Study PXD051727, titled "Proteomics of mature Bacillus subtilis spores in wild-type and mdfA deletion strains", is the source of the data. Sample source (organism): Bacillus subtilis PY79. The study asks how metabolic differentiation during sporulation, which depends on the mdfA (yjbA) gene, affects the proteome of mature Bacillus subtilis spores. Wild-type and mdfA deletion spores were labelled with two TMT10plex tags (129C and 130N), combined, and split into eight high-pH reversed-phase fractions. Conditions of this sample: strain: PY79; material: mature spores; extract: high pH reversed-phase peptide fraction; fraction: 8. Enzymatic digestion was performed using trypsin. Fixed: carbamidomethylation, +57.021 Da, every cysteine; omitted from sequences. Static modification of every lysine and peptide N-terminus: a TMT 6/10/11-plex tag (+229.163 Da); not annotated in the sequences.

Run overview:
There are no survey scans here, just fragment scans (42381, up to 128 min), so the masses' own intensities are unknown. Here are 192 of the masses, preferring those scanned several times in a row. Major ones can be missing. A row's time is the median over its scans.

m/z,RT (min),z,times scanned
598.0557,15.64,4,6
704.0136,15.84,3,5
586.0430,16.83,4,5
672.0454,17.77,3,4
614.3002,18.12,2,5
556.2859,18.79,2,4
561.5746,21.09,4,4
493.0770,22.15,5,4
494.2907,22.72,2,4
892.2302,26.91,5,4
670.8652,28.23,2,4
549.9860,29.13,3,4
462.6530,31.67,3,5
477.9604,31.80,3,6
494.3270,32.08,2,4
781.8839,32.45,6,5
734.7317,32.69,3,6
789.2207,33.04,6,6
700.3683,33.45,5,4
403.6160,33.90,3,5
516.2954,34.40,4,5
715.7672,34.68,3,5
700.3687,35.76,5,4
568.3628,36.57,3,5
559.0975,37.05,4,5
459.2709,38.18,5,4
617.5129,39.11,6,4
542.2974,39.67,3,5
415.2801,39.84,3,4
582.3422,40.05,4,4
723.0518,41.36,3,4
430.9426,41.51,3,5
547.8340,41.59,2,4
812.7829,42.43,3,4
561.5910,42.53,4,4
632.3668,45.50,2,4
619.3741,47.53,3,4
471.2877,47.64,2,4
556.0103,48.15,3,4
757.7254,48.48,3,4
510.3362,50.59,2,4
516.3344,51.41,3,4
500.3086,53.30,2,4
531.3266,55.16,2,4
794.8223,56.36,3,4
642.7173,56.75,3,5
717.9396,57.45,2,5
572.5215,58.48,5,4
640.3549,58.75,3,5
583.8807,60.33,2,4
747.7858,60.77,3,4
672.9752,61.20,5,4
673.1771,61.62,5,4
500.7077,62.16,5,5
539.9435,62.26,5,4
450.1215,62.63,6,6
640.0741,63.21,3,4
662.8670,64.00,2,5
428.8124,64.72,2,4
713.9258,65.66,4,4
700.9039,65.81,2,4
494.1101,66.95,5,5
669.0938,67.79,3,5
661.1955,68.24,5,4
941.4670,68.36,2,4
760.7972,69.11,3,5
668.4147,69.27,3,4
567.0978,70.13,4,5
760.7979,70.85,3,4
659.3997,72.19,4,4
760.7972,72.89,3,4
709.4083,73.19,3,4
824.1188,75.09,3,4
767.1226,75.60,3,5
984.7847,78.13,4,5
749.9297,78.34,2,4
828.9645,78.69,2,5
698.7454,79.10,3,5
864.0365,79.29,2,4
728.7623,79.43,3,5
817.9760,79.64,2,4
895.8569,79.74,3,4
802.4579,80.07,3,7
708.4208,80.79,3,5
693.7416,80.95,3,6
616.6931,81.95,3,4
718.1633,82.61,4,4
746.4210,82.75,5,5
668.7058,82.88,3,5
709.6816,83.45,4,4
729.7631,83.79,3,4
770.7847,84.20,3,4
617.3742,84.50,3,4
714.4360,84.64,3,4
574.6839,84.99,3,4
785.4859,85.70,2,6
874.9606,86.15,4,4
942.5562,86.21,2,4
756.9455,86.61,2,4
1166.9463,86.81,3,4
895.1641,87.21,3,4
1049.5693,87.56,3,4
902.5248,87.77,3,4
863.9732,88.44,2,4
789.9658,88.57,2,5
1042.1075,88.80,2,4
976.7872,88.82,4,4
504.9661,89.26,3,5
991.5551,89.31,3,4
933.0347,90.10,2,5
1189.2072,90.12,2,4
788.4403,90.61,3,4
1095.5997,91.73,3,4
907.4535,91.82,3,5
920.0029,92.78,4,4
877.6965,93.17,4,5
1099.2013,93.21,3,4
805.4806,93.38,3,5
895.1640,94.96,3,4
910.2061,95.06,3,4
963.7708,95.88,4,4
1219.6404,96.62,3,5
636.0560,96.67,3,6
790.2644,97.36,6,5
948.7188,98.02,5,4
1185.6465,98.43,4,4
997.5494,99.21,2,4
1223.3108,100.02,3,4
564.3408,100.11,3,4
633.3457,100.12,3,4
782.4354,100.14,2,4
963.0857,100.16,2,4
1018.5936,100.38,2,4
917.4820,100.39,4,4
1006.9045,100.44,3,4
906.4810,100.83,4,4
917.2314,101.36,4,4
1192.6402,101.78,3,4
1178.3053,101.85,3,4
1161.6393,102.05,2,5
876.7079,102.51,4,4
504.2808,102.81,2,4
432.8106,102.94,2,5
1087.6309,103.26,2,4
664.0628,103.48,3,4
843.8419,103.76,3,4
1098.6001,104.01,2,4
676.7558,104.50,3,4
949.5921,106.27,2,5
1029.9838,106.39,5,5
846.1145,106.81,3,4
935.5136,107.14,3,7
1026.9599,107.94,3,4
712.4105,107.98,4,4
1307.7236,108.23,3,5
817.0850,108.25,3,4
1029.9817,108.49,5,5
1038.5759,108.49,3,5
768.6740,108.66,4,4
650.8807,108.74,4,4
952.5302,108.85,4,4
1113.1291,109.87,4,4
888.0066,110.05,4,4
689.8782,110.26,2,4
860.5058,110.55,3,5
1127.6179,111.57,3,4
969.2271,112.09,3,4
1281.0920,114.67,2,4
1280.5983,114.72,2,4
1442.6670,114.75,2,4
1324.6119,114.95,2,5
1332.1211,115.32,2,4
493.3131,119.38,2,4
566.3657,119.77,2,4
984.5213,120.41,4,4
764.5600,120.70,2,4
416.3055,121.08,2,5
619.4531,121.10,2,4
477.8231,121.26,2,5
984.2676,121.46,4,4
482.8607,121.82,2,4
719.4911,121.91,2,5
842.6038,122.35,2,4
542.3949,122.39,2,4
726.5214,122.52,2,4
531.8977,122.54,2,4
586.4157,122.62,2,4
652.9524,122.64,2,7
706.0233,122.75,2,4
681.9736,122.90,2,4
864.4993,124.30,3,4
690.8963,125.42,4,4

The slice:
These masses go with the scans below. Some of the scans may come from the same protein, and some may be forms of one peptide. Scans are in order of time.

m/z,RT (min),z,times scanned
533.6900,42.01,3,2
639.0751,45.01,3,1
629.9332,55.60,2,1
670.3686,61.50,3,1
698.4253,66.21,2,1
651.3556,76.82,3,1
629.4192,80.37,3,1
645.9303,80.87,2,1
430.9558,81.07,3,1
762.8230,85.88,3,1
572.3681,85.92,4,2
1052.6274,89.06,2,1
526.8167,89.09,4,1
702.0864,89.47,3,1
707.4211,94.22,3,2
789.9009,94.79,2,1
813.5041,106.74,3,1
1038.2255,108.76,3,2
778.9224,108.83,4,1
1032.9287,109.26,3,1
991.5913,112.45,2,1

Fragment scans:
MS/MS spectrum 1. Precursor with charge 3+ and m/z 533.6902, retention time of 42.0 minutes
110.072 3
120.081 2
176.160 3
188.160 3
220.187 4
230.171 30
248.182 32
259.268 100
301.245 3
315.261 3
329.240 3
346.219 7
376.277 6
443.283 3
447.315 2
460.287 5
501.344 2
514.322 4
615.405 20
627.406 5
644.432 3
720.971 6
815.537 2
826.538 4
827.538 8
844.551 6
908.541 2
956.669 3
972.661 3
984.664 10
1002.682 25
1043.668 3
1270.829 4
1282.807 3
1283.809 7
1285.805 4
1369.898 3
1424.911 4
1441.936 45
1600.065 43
Marked peaks:
376.277	y1
447.315	y2
615.405	y4
972.661	y5
1270.829	y8
329.240	b1
443.283	b2
514.322	b3
627.406	b4
984.664	b5
301.245	a1
956.669	a5
230.171	whole tag
Likeliest peptide: VNALKPAAK [0.90]
Source protein: Protein DltD (dltD, P39578)

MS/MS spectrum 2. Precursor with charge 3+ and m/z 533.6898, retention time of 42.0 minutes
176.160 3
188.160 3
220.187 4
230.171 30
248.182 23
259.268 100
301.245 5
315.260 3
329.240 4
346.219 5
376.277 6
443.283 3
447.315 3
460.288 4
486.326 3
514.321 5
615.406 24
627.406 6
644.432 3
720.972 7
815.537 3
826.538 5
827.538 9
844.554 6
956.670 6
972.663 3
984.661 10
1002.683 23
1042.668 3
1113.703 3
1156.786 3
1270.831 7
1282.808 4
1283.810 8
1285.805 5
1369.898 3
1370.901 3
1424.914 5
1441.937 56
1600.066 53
The same precursor as scan 1 and at about the same time. Shared peaks include that scan's b3, b4, b5, y1, y2, y4, y5 and y8.
Marked peaks:
376.277	y1
447.315	y2
615.406	y4
972.663	y5
1156.786	y7
1270.831	y8
329.240	b1
443.283	b2
514.321	b3
627.406	b4
984.661	b5
301.245	a1
486.326	a3
956.670	a5
230.171	whole tag
Likeliest peptide: VNALKPAAK [0.99]
Source protein: Protein DltD (dltD, P39578)

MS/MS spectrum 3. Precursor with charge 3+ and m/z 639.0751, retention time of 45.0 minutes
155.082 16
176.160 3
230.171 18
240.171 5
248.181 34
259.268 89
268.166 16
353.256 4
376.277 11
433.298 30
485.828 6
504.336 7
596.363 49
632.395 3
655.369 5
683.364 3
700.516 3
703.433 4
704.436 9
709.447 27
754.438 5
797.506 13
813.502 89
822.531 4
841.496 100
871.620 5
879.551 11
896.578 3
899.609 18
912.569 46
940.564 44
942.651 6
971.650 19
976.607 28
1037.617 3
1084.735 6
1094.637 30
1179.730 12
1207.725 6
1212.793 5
Marked peaks:
376.277	y1
504.336	y3
632.395	y4
703.433	y5
700.516	b2
899.609	b4
485.828	b5^2
871.620	a4
230.171	whole tag
704.436	y5 iso1
Likeliest peptide: KLAQAIQAQGAK selected as M+1 [0.85]
Source protein: Probable NADH-dependent flavin oxidoreductase YqiG (yqiG, P54524)

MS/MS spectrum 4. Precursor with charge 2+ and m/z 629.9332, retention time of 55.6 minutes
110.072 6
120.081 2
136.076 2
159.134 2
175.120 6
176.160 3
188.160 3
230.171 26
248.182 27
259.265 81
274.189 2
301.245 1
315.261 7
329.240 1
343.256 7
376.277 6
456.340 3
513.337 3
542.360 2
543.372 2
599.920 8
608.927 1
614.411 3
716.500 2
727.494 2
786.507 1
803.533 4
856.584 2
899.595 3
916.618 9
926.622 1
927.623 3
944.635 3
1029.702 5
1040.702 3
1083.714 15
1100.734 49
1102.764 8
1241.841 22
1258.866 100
Marked peaks:
175.120	y1
716.500	y4
803.533	y5
916.618	y6
343.256	b1
456.340	b2
543.372	b3
614.411	b4
727.494	b5
786.507	y5-NH3
899.595	y6-NH3
315.261	a1
1258.866	precursor
230.171	whole tag
Likeliest peptide: ILSALKR [0.90]
Source protein: Probable phosphatase YqeG (yqeG, P54452)

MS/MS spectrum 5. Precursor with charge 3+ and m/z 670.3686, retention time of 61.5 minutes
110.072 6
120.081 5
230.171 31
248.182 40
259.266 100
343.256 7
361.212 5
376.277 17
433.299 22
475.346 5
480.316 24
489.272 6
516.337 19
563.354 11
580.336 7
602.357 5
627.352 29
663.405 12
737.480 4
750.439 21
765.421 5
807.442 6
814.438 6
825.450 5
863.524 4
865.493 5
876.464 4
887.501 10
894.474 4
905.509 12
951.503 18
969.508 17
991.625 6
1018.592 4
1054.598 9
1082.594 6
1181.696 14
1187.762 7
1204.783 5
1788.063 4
Marked peaks:
376.277	y1
433.299	y2
580.336	y3
814.438	y5
343.256	b1
480.316	b2
627.352	b3
825.450	b5
969.508	b7
1082.594	b8
516.337	y3-CH4SO
663.405	y4-CH4SO
750.439	y5-CH4SO
863.524	y6-CH4SO
563.354	b3-CH4SO
807.442	b5-H2O
894.474	b6-H2O
905.509	b7-CH4SO
951.503	b7-H2O
1018.592	b8-CH4SO
1054.598	a8
110.072	imm(H)
120.081	imm(F)
230.171	whole tag
Likeliest peptide: IHM[Oxidation]PTSGLLSFM[Oxidation]GK [0.99]
Source protein: Uncharacterized membrane protein YlbC (ylbC, O34586)

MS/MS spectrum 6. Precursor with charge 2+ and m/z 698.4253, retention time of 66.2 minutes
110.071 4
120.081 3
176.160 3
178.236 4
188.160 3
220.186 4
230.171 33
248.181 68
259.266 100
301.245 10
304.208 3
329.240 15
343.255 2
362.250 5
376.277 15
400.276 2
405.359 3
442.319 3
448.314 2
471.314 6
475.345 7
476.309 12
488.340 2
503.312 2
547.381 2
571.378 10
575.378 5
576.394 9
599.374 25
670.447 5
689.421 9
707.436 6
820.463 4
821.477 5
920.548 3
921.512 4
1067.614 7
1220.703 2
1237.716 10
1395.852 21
Marked peaks:
376.277	y1
475.345	y2
576.394	y3
707.436	y4
821.477	y5
920.548	y6
1067.614	y7
329.240	b1
476.309	b2
575.378	b3
689.421	b4
820.463	b5
921.512	b6
301.245	a1
448.314	a2
547.381	a3
1395.852	precursor
120.081	imm(F)
230.171	whole tag
Likeliest peptide: VFVNMTVK [0.99]
Source protein: Signal peptidase I S (sipS, P28628)

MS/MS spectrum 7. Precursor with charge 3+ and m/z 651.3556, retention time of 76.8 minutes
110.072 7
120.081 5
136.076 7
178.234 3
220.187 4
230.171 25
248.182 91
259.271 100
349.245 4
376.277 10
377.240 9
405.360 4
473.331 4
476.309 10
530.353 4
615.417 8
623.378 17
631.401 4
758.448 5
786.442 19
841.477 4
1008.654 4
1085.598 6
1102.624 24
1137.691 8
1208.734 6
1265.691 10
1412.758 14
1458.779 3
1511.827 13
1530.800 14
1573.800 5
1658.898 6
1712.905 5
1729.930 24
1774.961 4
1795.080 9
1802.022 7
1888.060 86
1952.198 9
Marked peaks:
376.277	y1
377.240	b1
476.309	b2
623.378	b3
786.442	b4
615.417	y3-CH4SO
1102.624	y7-CH4SO
1265.691	y8-CH4SO
1412.758	y9-CH4SO
1511.827	y10-CH4SO
349.245	a1
758.448	a4
120.081	imm(F)
136.076	imm(Y)
230.171	whole tag
Likeliest peptide: FVFYPFNEM[Oxidation]RK [0.90]
Source protein: Signal peptidase I S (sipS, P28628)

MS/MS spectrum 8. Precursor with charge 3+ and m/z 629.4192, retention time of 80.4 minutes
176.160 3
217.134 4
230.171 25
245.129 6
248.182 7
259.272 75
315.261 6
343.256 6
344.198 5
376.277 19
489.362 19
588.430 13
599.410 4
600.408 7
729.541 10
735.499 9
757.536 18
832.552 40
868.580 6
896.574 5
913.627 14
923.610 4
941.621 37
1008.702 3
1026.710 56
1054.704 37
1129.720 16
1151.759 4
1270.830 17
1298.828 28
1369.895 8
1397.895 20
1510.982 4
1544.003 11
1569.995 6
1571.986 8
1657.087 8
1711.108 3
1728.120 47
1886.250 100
Marked peaks:
376.277	y1
489.362	y2
588.430	y3
735.499	y4
832.552	y5
1129.720	y8
1544.003	y10
343.256	b1
757.536	b3
941.621	b5
1054.704	b6
1151.759	b7
1298.828	b8
1397.895	b9
1510.982	b10
923.610	b5-H2O
315.261	a1
729.541	a3
913.627	a5
1026.710	a6
1270.830	a8
1369.895	a9
1886.250	precursor
217.134	PF-CO internal
245.129	PF internal
344.198	PFV internal
230.171	whole tag
Likeliest peptide: IGKPSLPFVIK [0.99]
Source protein: Uncharacterized protein SkfG (skfG, O31429)

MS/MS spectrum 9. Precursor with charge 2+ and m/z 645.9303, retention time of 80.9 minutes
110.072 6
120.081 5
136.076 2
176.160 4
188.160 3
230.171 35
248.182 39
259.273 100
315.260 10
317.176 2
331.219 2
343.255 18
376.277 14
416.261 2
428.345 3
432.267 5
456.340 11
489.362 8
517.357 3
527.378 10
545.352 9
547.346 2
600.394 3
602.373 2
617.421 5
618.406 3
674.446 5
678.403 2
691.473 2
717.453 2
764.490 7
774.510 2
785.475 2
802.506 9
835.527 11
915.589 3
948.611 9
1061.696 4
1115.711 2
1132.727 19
Marked peaks:
376.277	y1
489.362	y2
617.421	y3
764.490	y4
835.527	y5
948.611	y6
343.255	b1
456.340	b2
527.378	b3
674.446	b4
802.506	b5
915.589	b6
600.394	y3-NH3
785.475	b5-NH3
315.260	a1
428.345	a2
774.510	a5
120.081	imm(F)
230.171	whole tag
Likeliest peptide: LIAFQLK [0.99]
Source protein: Uncharacterized protein SkfG (skfG, O31429)

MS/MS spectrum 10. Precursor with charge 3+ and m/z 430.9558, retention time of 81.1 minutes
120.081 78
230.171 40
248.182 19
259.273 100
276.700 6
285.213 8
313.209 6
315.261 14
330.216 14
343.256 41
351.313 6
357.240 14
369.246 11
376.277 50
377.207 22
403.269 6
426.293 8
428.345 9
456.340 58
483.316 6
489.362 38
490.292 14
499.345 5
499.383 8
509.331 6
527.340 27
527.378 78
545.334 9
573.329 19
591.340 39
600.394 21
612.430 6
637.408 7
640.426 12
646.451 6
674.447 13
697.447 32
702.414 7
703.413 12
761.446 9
Same neutral mass as scan 9, in a different charge state and at about the same time. Recurring here: that scan's b1, b2, b3, b4, y1 and y2.
Marked peaks:
376.277	y1
489.362	y2
343.256	b1
456.340	b2
527.378	b3
674.447	b4
600.394	y3-NH3
315.261	a1
428.345	a2
499.383	a3
646.451	a4
120.081	imm(F)
230.171	whole tag
Likeliest peptide: LIAFQLK [0.99]
Source protein: Uncharacterized protein SkfG (skfG, O31429)

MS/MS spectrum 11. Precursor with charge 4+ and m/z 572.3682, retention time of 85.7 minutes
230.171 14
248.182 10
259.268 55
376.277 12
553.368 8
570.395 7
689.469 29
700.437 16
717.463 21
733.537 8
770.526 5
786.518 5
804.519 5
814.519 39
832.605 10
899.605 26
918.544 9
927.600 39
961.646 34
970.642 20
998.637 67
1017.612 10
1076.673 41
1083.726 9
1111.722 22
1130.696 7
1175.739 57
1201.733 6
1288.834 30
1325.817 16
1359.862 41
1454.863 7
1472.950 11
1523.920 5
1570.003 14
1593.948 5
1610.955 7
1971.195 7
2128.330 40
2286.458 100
Marked peaks:
376.277	y1
733.537	y2
832.605	y3
961.646	y4
1076.673	y5
1175.739	y6
1288.834	y7
1359.862	y8
1472.950	y9
1570.003	y10
570.395	b3
717.463	b4
814.519	b5
927.600	b6
998.637	b7
1111.722	b8
1325.817	b10
1454.863	b11
553.368	b3-NH3
700.437	b4-NH3
689.469	a4
786.518	a5
899.605	a6
970.642	a7
1083.726	a8
2286.458	precursor
230.171	whole tag
Likeliest peptide: RLAFPLAIVDEVKK [0.99]
Source protein: Probable NADH-dependent flavin oxidoreductase YqiG (yqiG, P54524)

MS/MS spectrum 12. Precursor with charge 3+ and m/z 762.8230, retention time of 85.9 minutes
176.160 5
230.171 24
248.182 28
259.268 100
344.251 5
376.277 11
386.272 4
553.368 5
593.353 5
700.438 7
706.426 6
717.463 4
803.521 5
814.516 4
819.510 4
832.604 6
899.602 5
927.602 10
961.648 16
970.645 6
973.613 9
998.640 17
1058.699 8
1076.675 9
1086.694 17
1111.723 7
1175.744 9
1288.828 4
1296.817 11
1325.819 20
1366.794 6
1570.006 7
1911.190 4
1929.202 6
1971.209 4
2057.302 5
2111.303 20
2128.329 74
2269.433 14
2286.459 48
The same neutral mass as scan 11, in a different charge state and at about the same time. The peaks in common include scan 11's b10, y1, y3, y4, y5, y6, y7 and y10.
Marked peaks:
376.277	y1
832.604	y3
961.648	y4
1076.675	y5
1175.744	y6
1288.828	y7
1570.006	y10
386.272	b1
717.463	b4
814.516	b5
927.602	b6
998.640	b7
1111.723	b8
1325.819	b10
1911.190	b13
553.368	b3-NH3
700.438	b4-NH3
899.602	a6
970.645	a7
2286.459	precursor
230.171	whole tag
Likeliest peptide: RLAFPLAIVDEVKK [0.99]
Source protein: Probable NADH-dependent flavin oxidoreductase YqiG (yqiG, P54524)

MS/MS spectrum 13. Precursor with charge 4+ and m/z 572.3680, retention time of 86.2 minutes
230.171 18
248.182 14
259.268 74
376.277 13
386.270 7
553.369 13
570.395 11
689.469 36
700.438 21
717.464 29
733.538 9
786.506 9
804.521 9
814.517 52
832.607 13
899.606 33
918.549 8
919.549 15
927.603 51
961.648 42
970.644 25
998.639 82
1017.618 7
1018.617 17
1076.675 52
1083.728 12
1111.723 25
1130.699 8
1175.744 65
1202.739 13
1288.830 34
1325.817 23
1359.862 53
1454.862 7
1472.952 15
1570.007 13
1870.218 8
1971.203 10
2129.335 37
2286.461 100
The same precursor as scan 11. The peaks in common include that scan's y3, y4, y5, y6, y7, y8, y9 and y10.
Marked peaks:
376.277	y1
733.538	y2
832.607	y3
961.648	y4
1076.675	y5
1175.744	y6
1288.830	y7
1359.862	y8
1472.952	y9
1570.007	y10
386.270	b1
570.395	b3
717.464	b4
814.517	b5
927.603	b6
998.639	b7
1111.723	b8
1325.817	b10
1454.862	b11
553.369	b3-NH3
700.438	b4-NH3
689.469	a4
899.606	a6
970.644	a7
1083.728	a8
2286.461	precursor
230.171	whole tag
Likeliest peptide: RLAFPLAIVDEVKK [0.99]
Source protein: Probable NADH-dependent flavin oxidoreductase YqiG (yqiG, P54524)

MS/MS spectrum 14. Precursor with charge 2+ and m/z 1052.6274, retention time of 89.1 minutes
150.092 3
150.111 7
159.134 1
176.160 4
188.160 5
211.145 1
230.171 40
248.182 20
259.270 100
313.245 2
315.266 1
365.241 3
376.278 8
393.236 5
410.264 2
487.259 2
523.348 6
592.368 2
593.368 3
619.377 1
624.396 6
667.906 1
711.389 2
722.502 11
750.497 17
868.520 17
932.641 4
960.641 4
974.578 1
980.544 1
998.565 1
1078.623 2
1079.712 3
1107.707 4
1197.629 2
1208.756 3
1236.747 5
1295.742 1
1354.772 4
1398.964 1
Marked peaks:
376.278	y1
523.348	y2
624.396	y3
868.520	y5
1354.772	y9
393.236	b1
750.497	b2
960.641	b4
1107.707	b5
1236.747	b6
980.544	y6-NH3
365.241	a1
722.502	a2
932.641	a4
1079.712	a5
1208.756	a6
487.259	PLFE internal
230.171	whole tag
Likeliest peptide: YKPLFEPFTFK [0.99]
Source protein: Probable NADH-dependent flavin oxidoreductase YqiG (yqiG, P54524)

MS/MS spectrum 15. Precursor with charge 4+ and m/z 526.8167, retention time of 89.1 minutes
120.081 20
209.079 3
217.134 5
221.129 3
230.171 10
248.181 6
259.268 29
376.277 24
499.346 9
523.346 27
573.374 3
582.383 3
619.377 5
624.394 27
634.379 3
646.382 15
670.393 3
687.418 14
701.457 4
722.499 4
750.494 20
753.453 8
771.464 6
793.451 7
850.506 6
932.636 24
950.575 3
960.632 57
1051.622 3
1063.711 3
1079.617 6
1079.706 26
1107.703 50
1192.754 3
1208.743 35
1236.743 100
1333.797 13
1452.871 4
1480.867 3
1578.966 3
Same neutral mass as scan 14, at another charge and at about the same time. Shared peaks include scan 14's b2, b4, b5, b6, y1, y2 and y3.
Marked peaks:
376.277	y1
523.346	y2
624.394	y3
771.464	y4
750.494	b2
960.632	b4
1107.703	b5
1236.743	b6
1333.797	b7
1480.867	b8
753.453	y4-H2O
850.506	y5-H2O
722.499	a2
932.636	a4
1079.706	a5
1208.743	a6
1452.871	a8
120.081	imm(F)
230.171	whole tag
Likeliest peptide: YKPLFEPFTFK [0.99]
Source protein: Probable NADH-dependent flavin oxidoreductase YqiG (yqiG, P54524)

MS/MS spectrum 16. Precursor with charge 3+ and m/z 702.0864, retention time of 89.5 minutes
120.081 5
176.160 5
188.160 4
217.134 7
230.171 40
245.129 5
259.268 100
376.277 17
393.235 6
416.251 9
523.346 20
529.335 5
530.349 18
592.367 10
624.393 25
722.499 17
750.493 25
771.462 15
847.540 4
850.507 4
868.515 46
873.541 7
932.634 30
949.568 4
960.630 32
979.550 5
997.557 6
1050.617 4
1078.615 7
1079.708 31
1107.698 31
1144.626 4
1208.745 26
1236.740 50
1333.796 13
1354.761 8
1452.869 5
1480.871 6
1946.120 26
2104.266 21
The same neutral mass as scan 15, at another charge and at about the same time. The peaks in common include scan 15's b5, b6, b7, b8, y1, y2, y3 and y4.
Marked peaks:
376.277	y1
523.346	y2
624.393	y3
771.462	y4
868.515	y5
997.557	y6
1144.626	y7
1354.761	y9
393.235	b1
750.493	b2
847.540	b3
960.630	b4
1107.698	b5
1236.740	b6
1333.796	b7
1480.871	b8
850.507	y5-H2O
979.550	y6-H2O
722.499	a2
932.634	a4
1079.708	a5
1208.745	a6
1452.869	a8
217.134	PF-CO internal
245.129	PF internal
120.081	imm(F)
230.171	whole tag
Likeliest peptide: YKPLFEPFTFK [0.99]
Source protein: Probable NADH-dependent flavin oxidoreductase YqiG (yqiG, P54524)

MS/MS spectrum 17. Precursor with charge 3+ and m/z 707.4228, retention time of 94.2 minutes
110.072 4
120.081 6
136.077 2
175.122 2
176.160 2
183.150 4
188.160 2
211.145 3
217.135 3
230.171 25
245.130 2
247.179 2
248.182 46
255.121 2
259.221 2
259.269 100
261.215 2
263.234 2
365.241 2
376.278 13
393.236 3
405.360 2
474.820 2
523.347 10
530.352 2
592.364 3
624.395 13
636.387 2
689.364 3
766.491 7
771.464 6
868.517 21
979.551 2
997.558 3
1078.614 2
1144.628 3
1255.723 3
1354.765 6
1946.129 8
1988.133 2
Marked peaks:
376.278	y1
523.347	y2
624.395	y3
771.464	y4
868.517	y5
997.558	y6
1144.628	y7
393.236	b1
979.551	y6-H2O
365.241	a1
120.081	imm(F)
136.077	imm(Y)
230.171	whole tag
Likeliest peptide: YKP[Oxidation]LFEPFTFK [0.30]
Source protein: Probable NADH-dependent flavin oxidoreductase YqiG (yqiG, P54524), if the peptide is right

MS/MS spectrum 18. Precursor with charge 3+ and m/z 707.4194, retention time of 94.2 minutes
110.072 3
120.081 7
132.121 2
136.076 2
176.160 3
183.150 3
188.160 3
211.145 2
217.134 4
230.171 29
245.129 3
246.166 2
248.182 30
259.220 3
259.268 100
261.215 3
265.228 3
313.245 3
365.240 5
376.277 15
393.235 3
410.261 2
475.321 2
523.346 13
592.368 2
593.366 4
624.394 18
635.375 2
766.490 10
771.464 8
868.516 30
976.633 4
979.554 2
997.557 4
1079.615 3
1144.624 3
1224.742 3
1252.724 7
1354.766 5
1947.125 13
Marked peaks:
376.277	y1
523.346	y2
624.394	y3
771.464	y4
868.516	y5
997.557	y6
1144.624	y7
393.235	b1
976.633	b4
979.554	y6-H2O
365.240	a1
120.081	imm(F)
136.076	imm(Y)
230.171	whole tag
Likeliest peptide: YKP[Oxidation]LFEPFTFK [0.30]
Source protein: Probable NADH-dependent flavin oxidoreductase YqiG (yqiG, P54524), if the peptide is right

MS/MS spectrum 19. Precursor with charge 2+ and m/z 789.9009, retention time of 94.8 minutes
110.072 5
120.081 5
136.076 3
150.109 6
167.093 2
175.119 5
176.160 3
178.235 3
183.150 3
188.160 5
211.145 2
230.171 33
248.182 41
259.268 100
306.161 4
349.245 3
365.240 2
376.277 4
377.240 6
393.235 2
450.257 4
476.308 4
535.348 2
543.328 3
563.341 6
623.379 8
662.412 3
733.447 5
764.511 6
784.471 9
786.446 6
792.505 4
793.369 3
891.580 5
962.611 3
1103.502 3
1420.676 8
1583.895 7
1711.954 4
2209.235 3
Relative to scan 7, this peptide measures about 373.26 Da lighter. Recurring here: that scan's b1, b2, b3 and b4.
Marked peaks:
175.119	y1
306.161	y2
793.369	y6
1103.502	y8
377.240	b1
476.308	b2
623.379	b3
786.446	b4
349.245	a1
120.081	imm(F)
136.076	imm(Y)
230.171	whole tag
Likeliest peptide: FVFYPFNEMR [0.90]
Source protein: Signal peptidase I S (sipS, P28628)

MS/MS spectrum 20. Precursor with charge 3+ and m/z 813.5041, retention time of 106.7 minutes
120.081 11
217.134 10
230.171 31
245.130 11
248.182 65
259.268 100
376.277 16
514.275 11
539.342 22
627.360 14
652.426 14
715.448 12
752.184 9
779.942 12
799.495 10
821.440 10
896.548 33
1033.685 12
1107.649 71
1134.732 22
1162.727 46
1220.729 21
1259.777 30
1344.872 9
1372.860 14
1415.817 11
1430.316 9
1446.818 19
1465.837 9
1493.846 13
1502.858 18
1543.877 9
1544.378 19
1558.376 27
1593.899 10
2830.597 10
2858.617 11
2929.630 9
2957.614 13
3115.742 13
Marked peaks:
376.277	y1
539.342	y2
652.426	y3
799.495	y4
896.548	y5
1033.685	b5
1162.727	b6
1259.777	b7
1372.860	b8
715.448	b9^2
1134.732	a6
1344.872	a8
120.081	imm(F)
230.171	whole tag
Likeliest peptide: VKLFSEPLGIPFIYK [0.99]
Source protein: Probable phosphatase YqeG (yqeG, P54452)

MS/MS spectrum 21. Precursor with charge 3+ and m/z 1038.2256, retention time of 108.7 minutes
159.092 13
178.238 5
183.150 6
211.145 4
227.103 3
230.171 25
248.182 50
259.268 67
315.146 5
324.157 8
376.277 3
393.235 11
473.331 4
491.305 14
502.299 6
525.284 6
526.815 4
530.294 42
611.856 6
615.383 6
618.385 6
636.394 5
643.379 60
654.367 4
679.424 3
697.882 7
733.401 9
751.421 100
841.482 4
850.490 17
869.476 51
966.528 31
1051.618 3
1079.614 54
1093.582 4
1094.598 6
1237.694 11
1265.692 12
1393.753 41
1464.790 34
Marked peaks:
491.305	y2
654.367	y3
751.421	y4
850.490	y5
1093.582	y7
393.235	b1
530.294	b2
643.379	b3
869.476	b5
966.528	b6
1079.614	b7
1265.692	b8
1393.753	b9
1464.790	b10
502.299	a2
615.383	a3
841.482	a5
1051.618	a7
1237.694	a8
183.150	LP-CO internal
211.145	LP internal
227.103	PE internal
315.146	WQ internal
324.157	PEP internal
525.284	PLWQ internal
618.385	PYK internal
159.092	imm(W)
230.171	whole tag
Likeliest peptide: YHLPEPLWQAIVNTQGWVPYKD [0.99]
Source protein: Probable NADH-dependent flavin oxidoreductase YqiG (yqiG, P54524)

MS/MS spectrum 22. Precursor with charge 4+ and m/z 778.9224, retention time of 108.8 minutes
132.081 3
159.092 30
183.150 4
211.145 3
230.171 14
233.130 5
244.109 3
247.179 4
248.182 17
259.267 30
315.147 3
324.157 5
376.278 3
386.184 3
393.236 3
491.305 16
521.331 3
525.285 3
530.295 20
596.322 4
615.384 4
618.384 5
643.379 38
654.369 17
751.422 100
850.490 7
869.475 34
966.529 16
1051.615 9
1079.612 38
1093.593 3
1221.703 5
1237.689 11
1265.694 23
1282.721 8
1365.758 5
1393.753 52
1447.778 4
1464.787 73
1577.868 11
Same neutral mass as scan 21, in a different charge state and at about the same time. The peaks in common include scan 21's b8, b9, b10, y2, y3, y4, y5 and y7.
Marked peaks:
491.305	y2
654.369	y3
751.422	y4
850.490	y5
1093.593	y7
393.236	b1
530.295	b2
643.379	b3
869.475	b5
966.529	b6
1079.612	b7
1265.694	b8
1393.753	b9
1464.787	b10
1577.868	b11
615.384	a3
1051.615	a7
1365.758	a9
183.150	LP-CO internal
211.145	LP internal
244.109	GW internal
315.147	WQ internal
324.157	PEP internal
386.184	WQA internal
521.331	YK internal
525.285	PLWQ internal
596.322	PLWQA internal
618.384	PYK internal
159.092	imm(W)
230.171	whole tag
Likeliest peptide: YHLPEPLWQAIVNTQGWVPYKD [0.99]
Source protein: Probable NADH-dependent flavin oxidoreductase YqiG (yqiG, P54524)

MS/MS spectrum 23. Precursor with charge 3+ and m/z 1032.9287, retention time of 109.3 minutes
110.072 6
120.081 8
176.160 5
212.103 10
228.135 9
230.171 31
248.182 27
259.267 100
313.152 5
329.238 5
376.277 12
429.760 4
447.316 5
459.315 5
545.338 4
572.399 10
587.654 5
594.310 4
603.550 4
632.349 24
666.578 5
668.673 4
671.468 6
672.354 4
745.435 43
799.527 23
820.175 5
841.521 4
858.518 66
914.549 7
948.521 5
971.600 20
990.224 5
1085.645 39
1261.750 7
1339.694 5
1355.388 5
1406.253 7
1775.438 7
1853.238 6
Marked peaks:
376.277	y1
329.238	b1
632.349	b4
745.435	b5
858.518	b6
971.600	b7
1085.645	b8
459.315	y2-CH4SO
572.399	y3-CH4SO
671.468	y4-CH4SO
799.527	y6-CH4SO
914.549	y7-CH4SO
1261.750	y10-CH4SO
212.103	PN internal
228.135	IN internal
313.152	PNT internal
110.072	imm(H)
120.081	imm(F)
230.171	whole tag
Likeliest peptide: VSSELLINIFIPNTPLHDGAVIM[Oxidation]K selected as M+1 [0.85]
Source protein: Cyclic di-AMP synthase CdaA (cdaA, Q45589)

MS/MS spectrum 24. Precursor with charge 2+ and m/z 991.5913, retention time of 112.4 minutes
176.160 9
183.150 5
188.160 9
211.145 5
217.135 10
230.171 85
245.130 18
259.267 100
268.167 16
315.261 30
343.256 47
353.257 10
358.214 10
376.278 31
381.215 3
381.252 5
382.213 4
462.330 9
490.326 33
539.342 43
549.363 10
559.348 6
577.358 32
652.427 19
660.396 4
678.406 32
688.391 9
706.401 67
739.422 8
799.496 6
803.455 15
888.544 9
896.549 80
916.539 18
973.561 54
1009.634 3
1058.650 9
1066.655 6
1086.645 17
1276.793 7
Compared with scan 20, this peptide measures about 456.32 Da lighter. The peaks in common include scan 20's y1, y2, y3, y4 and y5. Shifted by that mass: scan 20's b5 to 577.358 (b3 here), b6 to 706.401 (b4 here), b7 to 803.455 (b5 here), b8 to 916.539 (b6 here).
Marked peaks:
376.278	y1
539.342	y2
652.427	y3
799.496	y4
896.549	y5
1009.634	y6
1066.655	y7
1276.793	y9
343.256	b1
490.326	b2
577.358	b3
706.401	b4
803.455	b5
916.539	b6
973.561	b7
1086.645	b8
559.348	b3-H2O
688.391	b4-H2O
315.261	a1
462.330	a2
549.363	a3
678.406	a4
888.544	a6
1058.650	a8
183.150	PL-CO internal
211.145	PL internal
217.135	PF-CO internal
245.130	PF internal
268.167	PLG internal
358.214	IPF internal
381.252	PLGI internal
230.171	whole tag
Likeliest peptide: LFSEPLGIPFIYK [0.99]
Source protein: Probable phosphatase YqeG (yqeG, P54452)

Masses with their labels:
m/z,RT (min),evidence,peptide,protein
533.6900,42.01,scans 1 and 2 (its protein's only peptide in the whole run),VNALKPAAK,dltD (rests on one peptide)
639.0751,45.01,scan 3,KLAQAIQAQGAK selected as M+1,yqiG
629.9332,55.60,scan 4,ILSALKR,yqeG
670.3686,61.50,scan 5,IHM[Oxidation]PTSGLLSFM[Oxidation]GK,ylbC
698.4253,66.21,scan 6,VFVNMTVK,sipS
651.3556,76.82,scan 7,FVFYPFNEM[Oxidation]RK,sipS
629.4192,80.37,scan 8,IGKPSLPFVIK,skfG
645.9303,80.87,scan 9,LIAFQLK,skfG
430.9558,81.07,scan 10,LIAFQLK,skfG
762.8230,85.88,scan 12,RLAFPLAIVDEVKK,yqiG
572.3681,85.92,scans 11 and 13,RLAFPLAIVDEVKK,yqiG
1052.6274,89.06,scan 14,YKPLFEPFTFK,yqiG
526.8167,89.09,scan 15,YKPLFEPFTFK,yqiG
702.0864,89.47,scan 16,YKPLFEPFTFK,yqiG
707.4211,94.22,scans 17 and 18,YKP[Oxidation]LFEPFTFK (only a guess),"yqiG, if the peptide is right"
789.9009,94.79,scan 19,FVFYPFNEMR,sipS
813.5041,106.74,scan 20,VKLFSEPLGIPFIYK,yqeG
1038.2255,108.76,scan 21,YHLPEPLWQAIVNTQGWVPYKD,yqiG
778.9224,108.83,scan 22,YHLPEPLWQAIVNTQGWVPYKD,yqiG
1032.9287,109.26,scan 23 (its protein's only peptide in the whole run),VSSELLINIFIPNTPLHDGAVIM[Oxidation]K selected as M+1,cdaA (rests on one peptide)
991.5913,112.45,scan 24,LFSEPLGIPFIYK,yqeG

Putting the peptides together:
- Scans 3, 11, 12, 13, 14, 15, 16, 21 and 22: 4 peptides of Probable NADH-dependent flavin oxidoreductase YqiG (yqiG, P54524). These scans cover residues 5-15, 89-100, 198-211 and 351-372 of its 372 residues. Scans 17 and 18 may belong here too.
- Scans 4, 20 and 24: 3 peptides of Probable phosphatase YqeG (yqeG, P54452). These scans cover residues 76-90 and 158-164 of its 172 residues.
- Scans 6, 7 and 19: 3 peptides of Signal peptidase I S (sipS, P28628). These scans cover residues 54-61 and 172-182 of its 184 residues.
- Scans 8, 9 and 10: 2 peptides of Uncharacterized protein SkfG (skfG, O31429). These scans cover residues 95-105 and 161-167 of its 171 residues.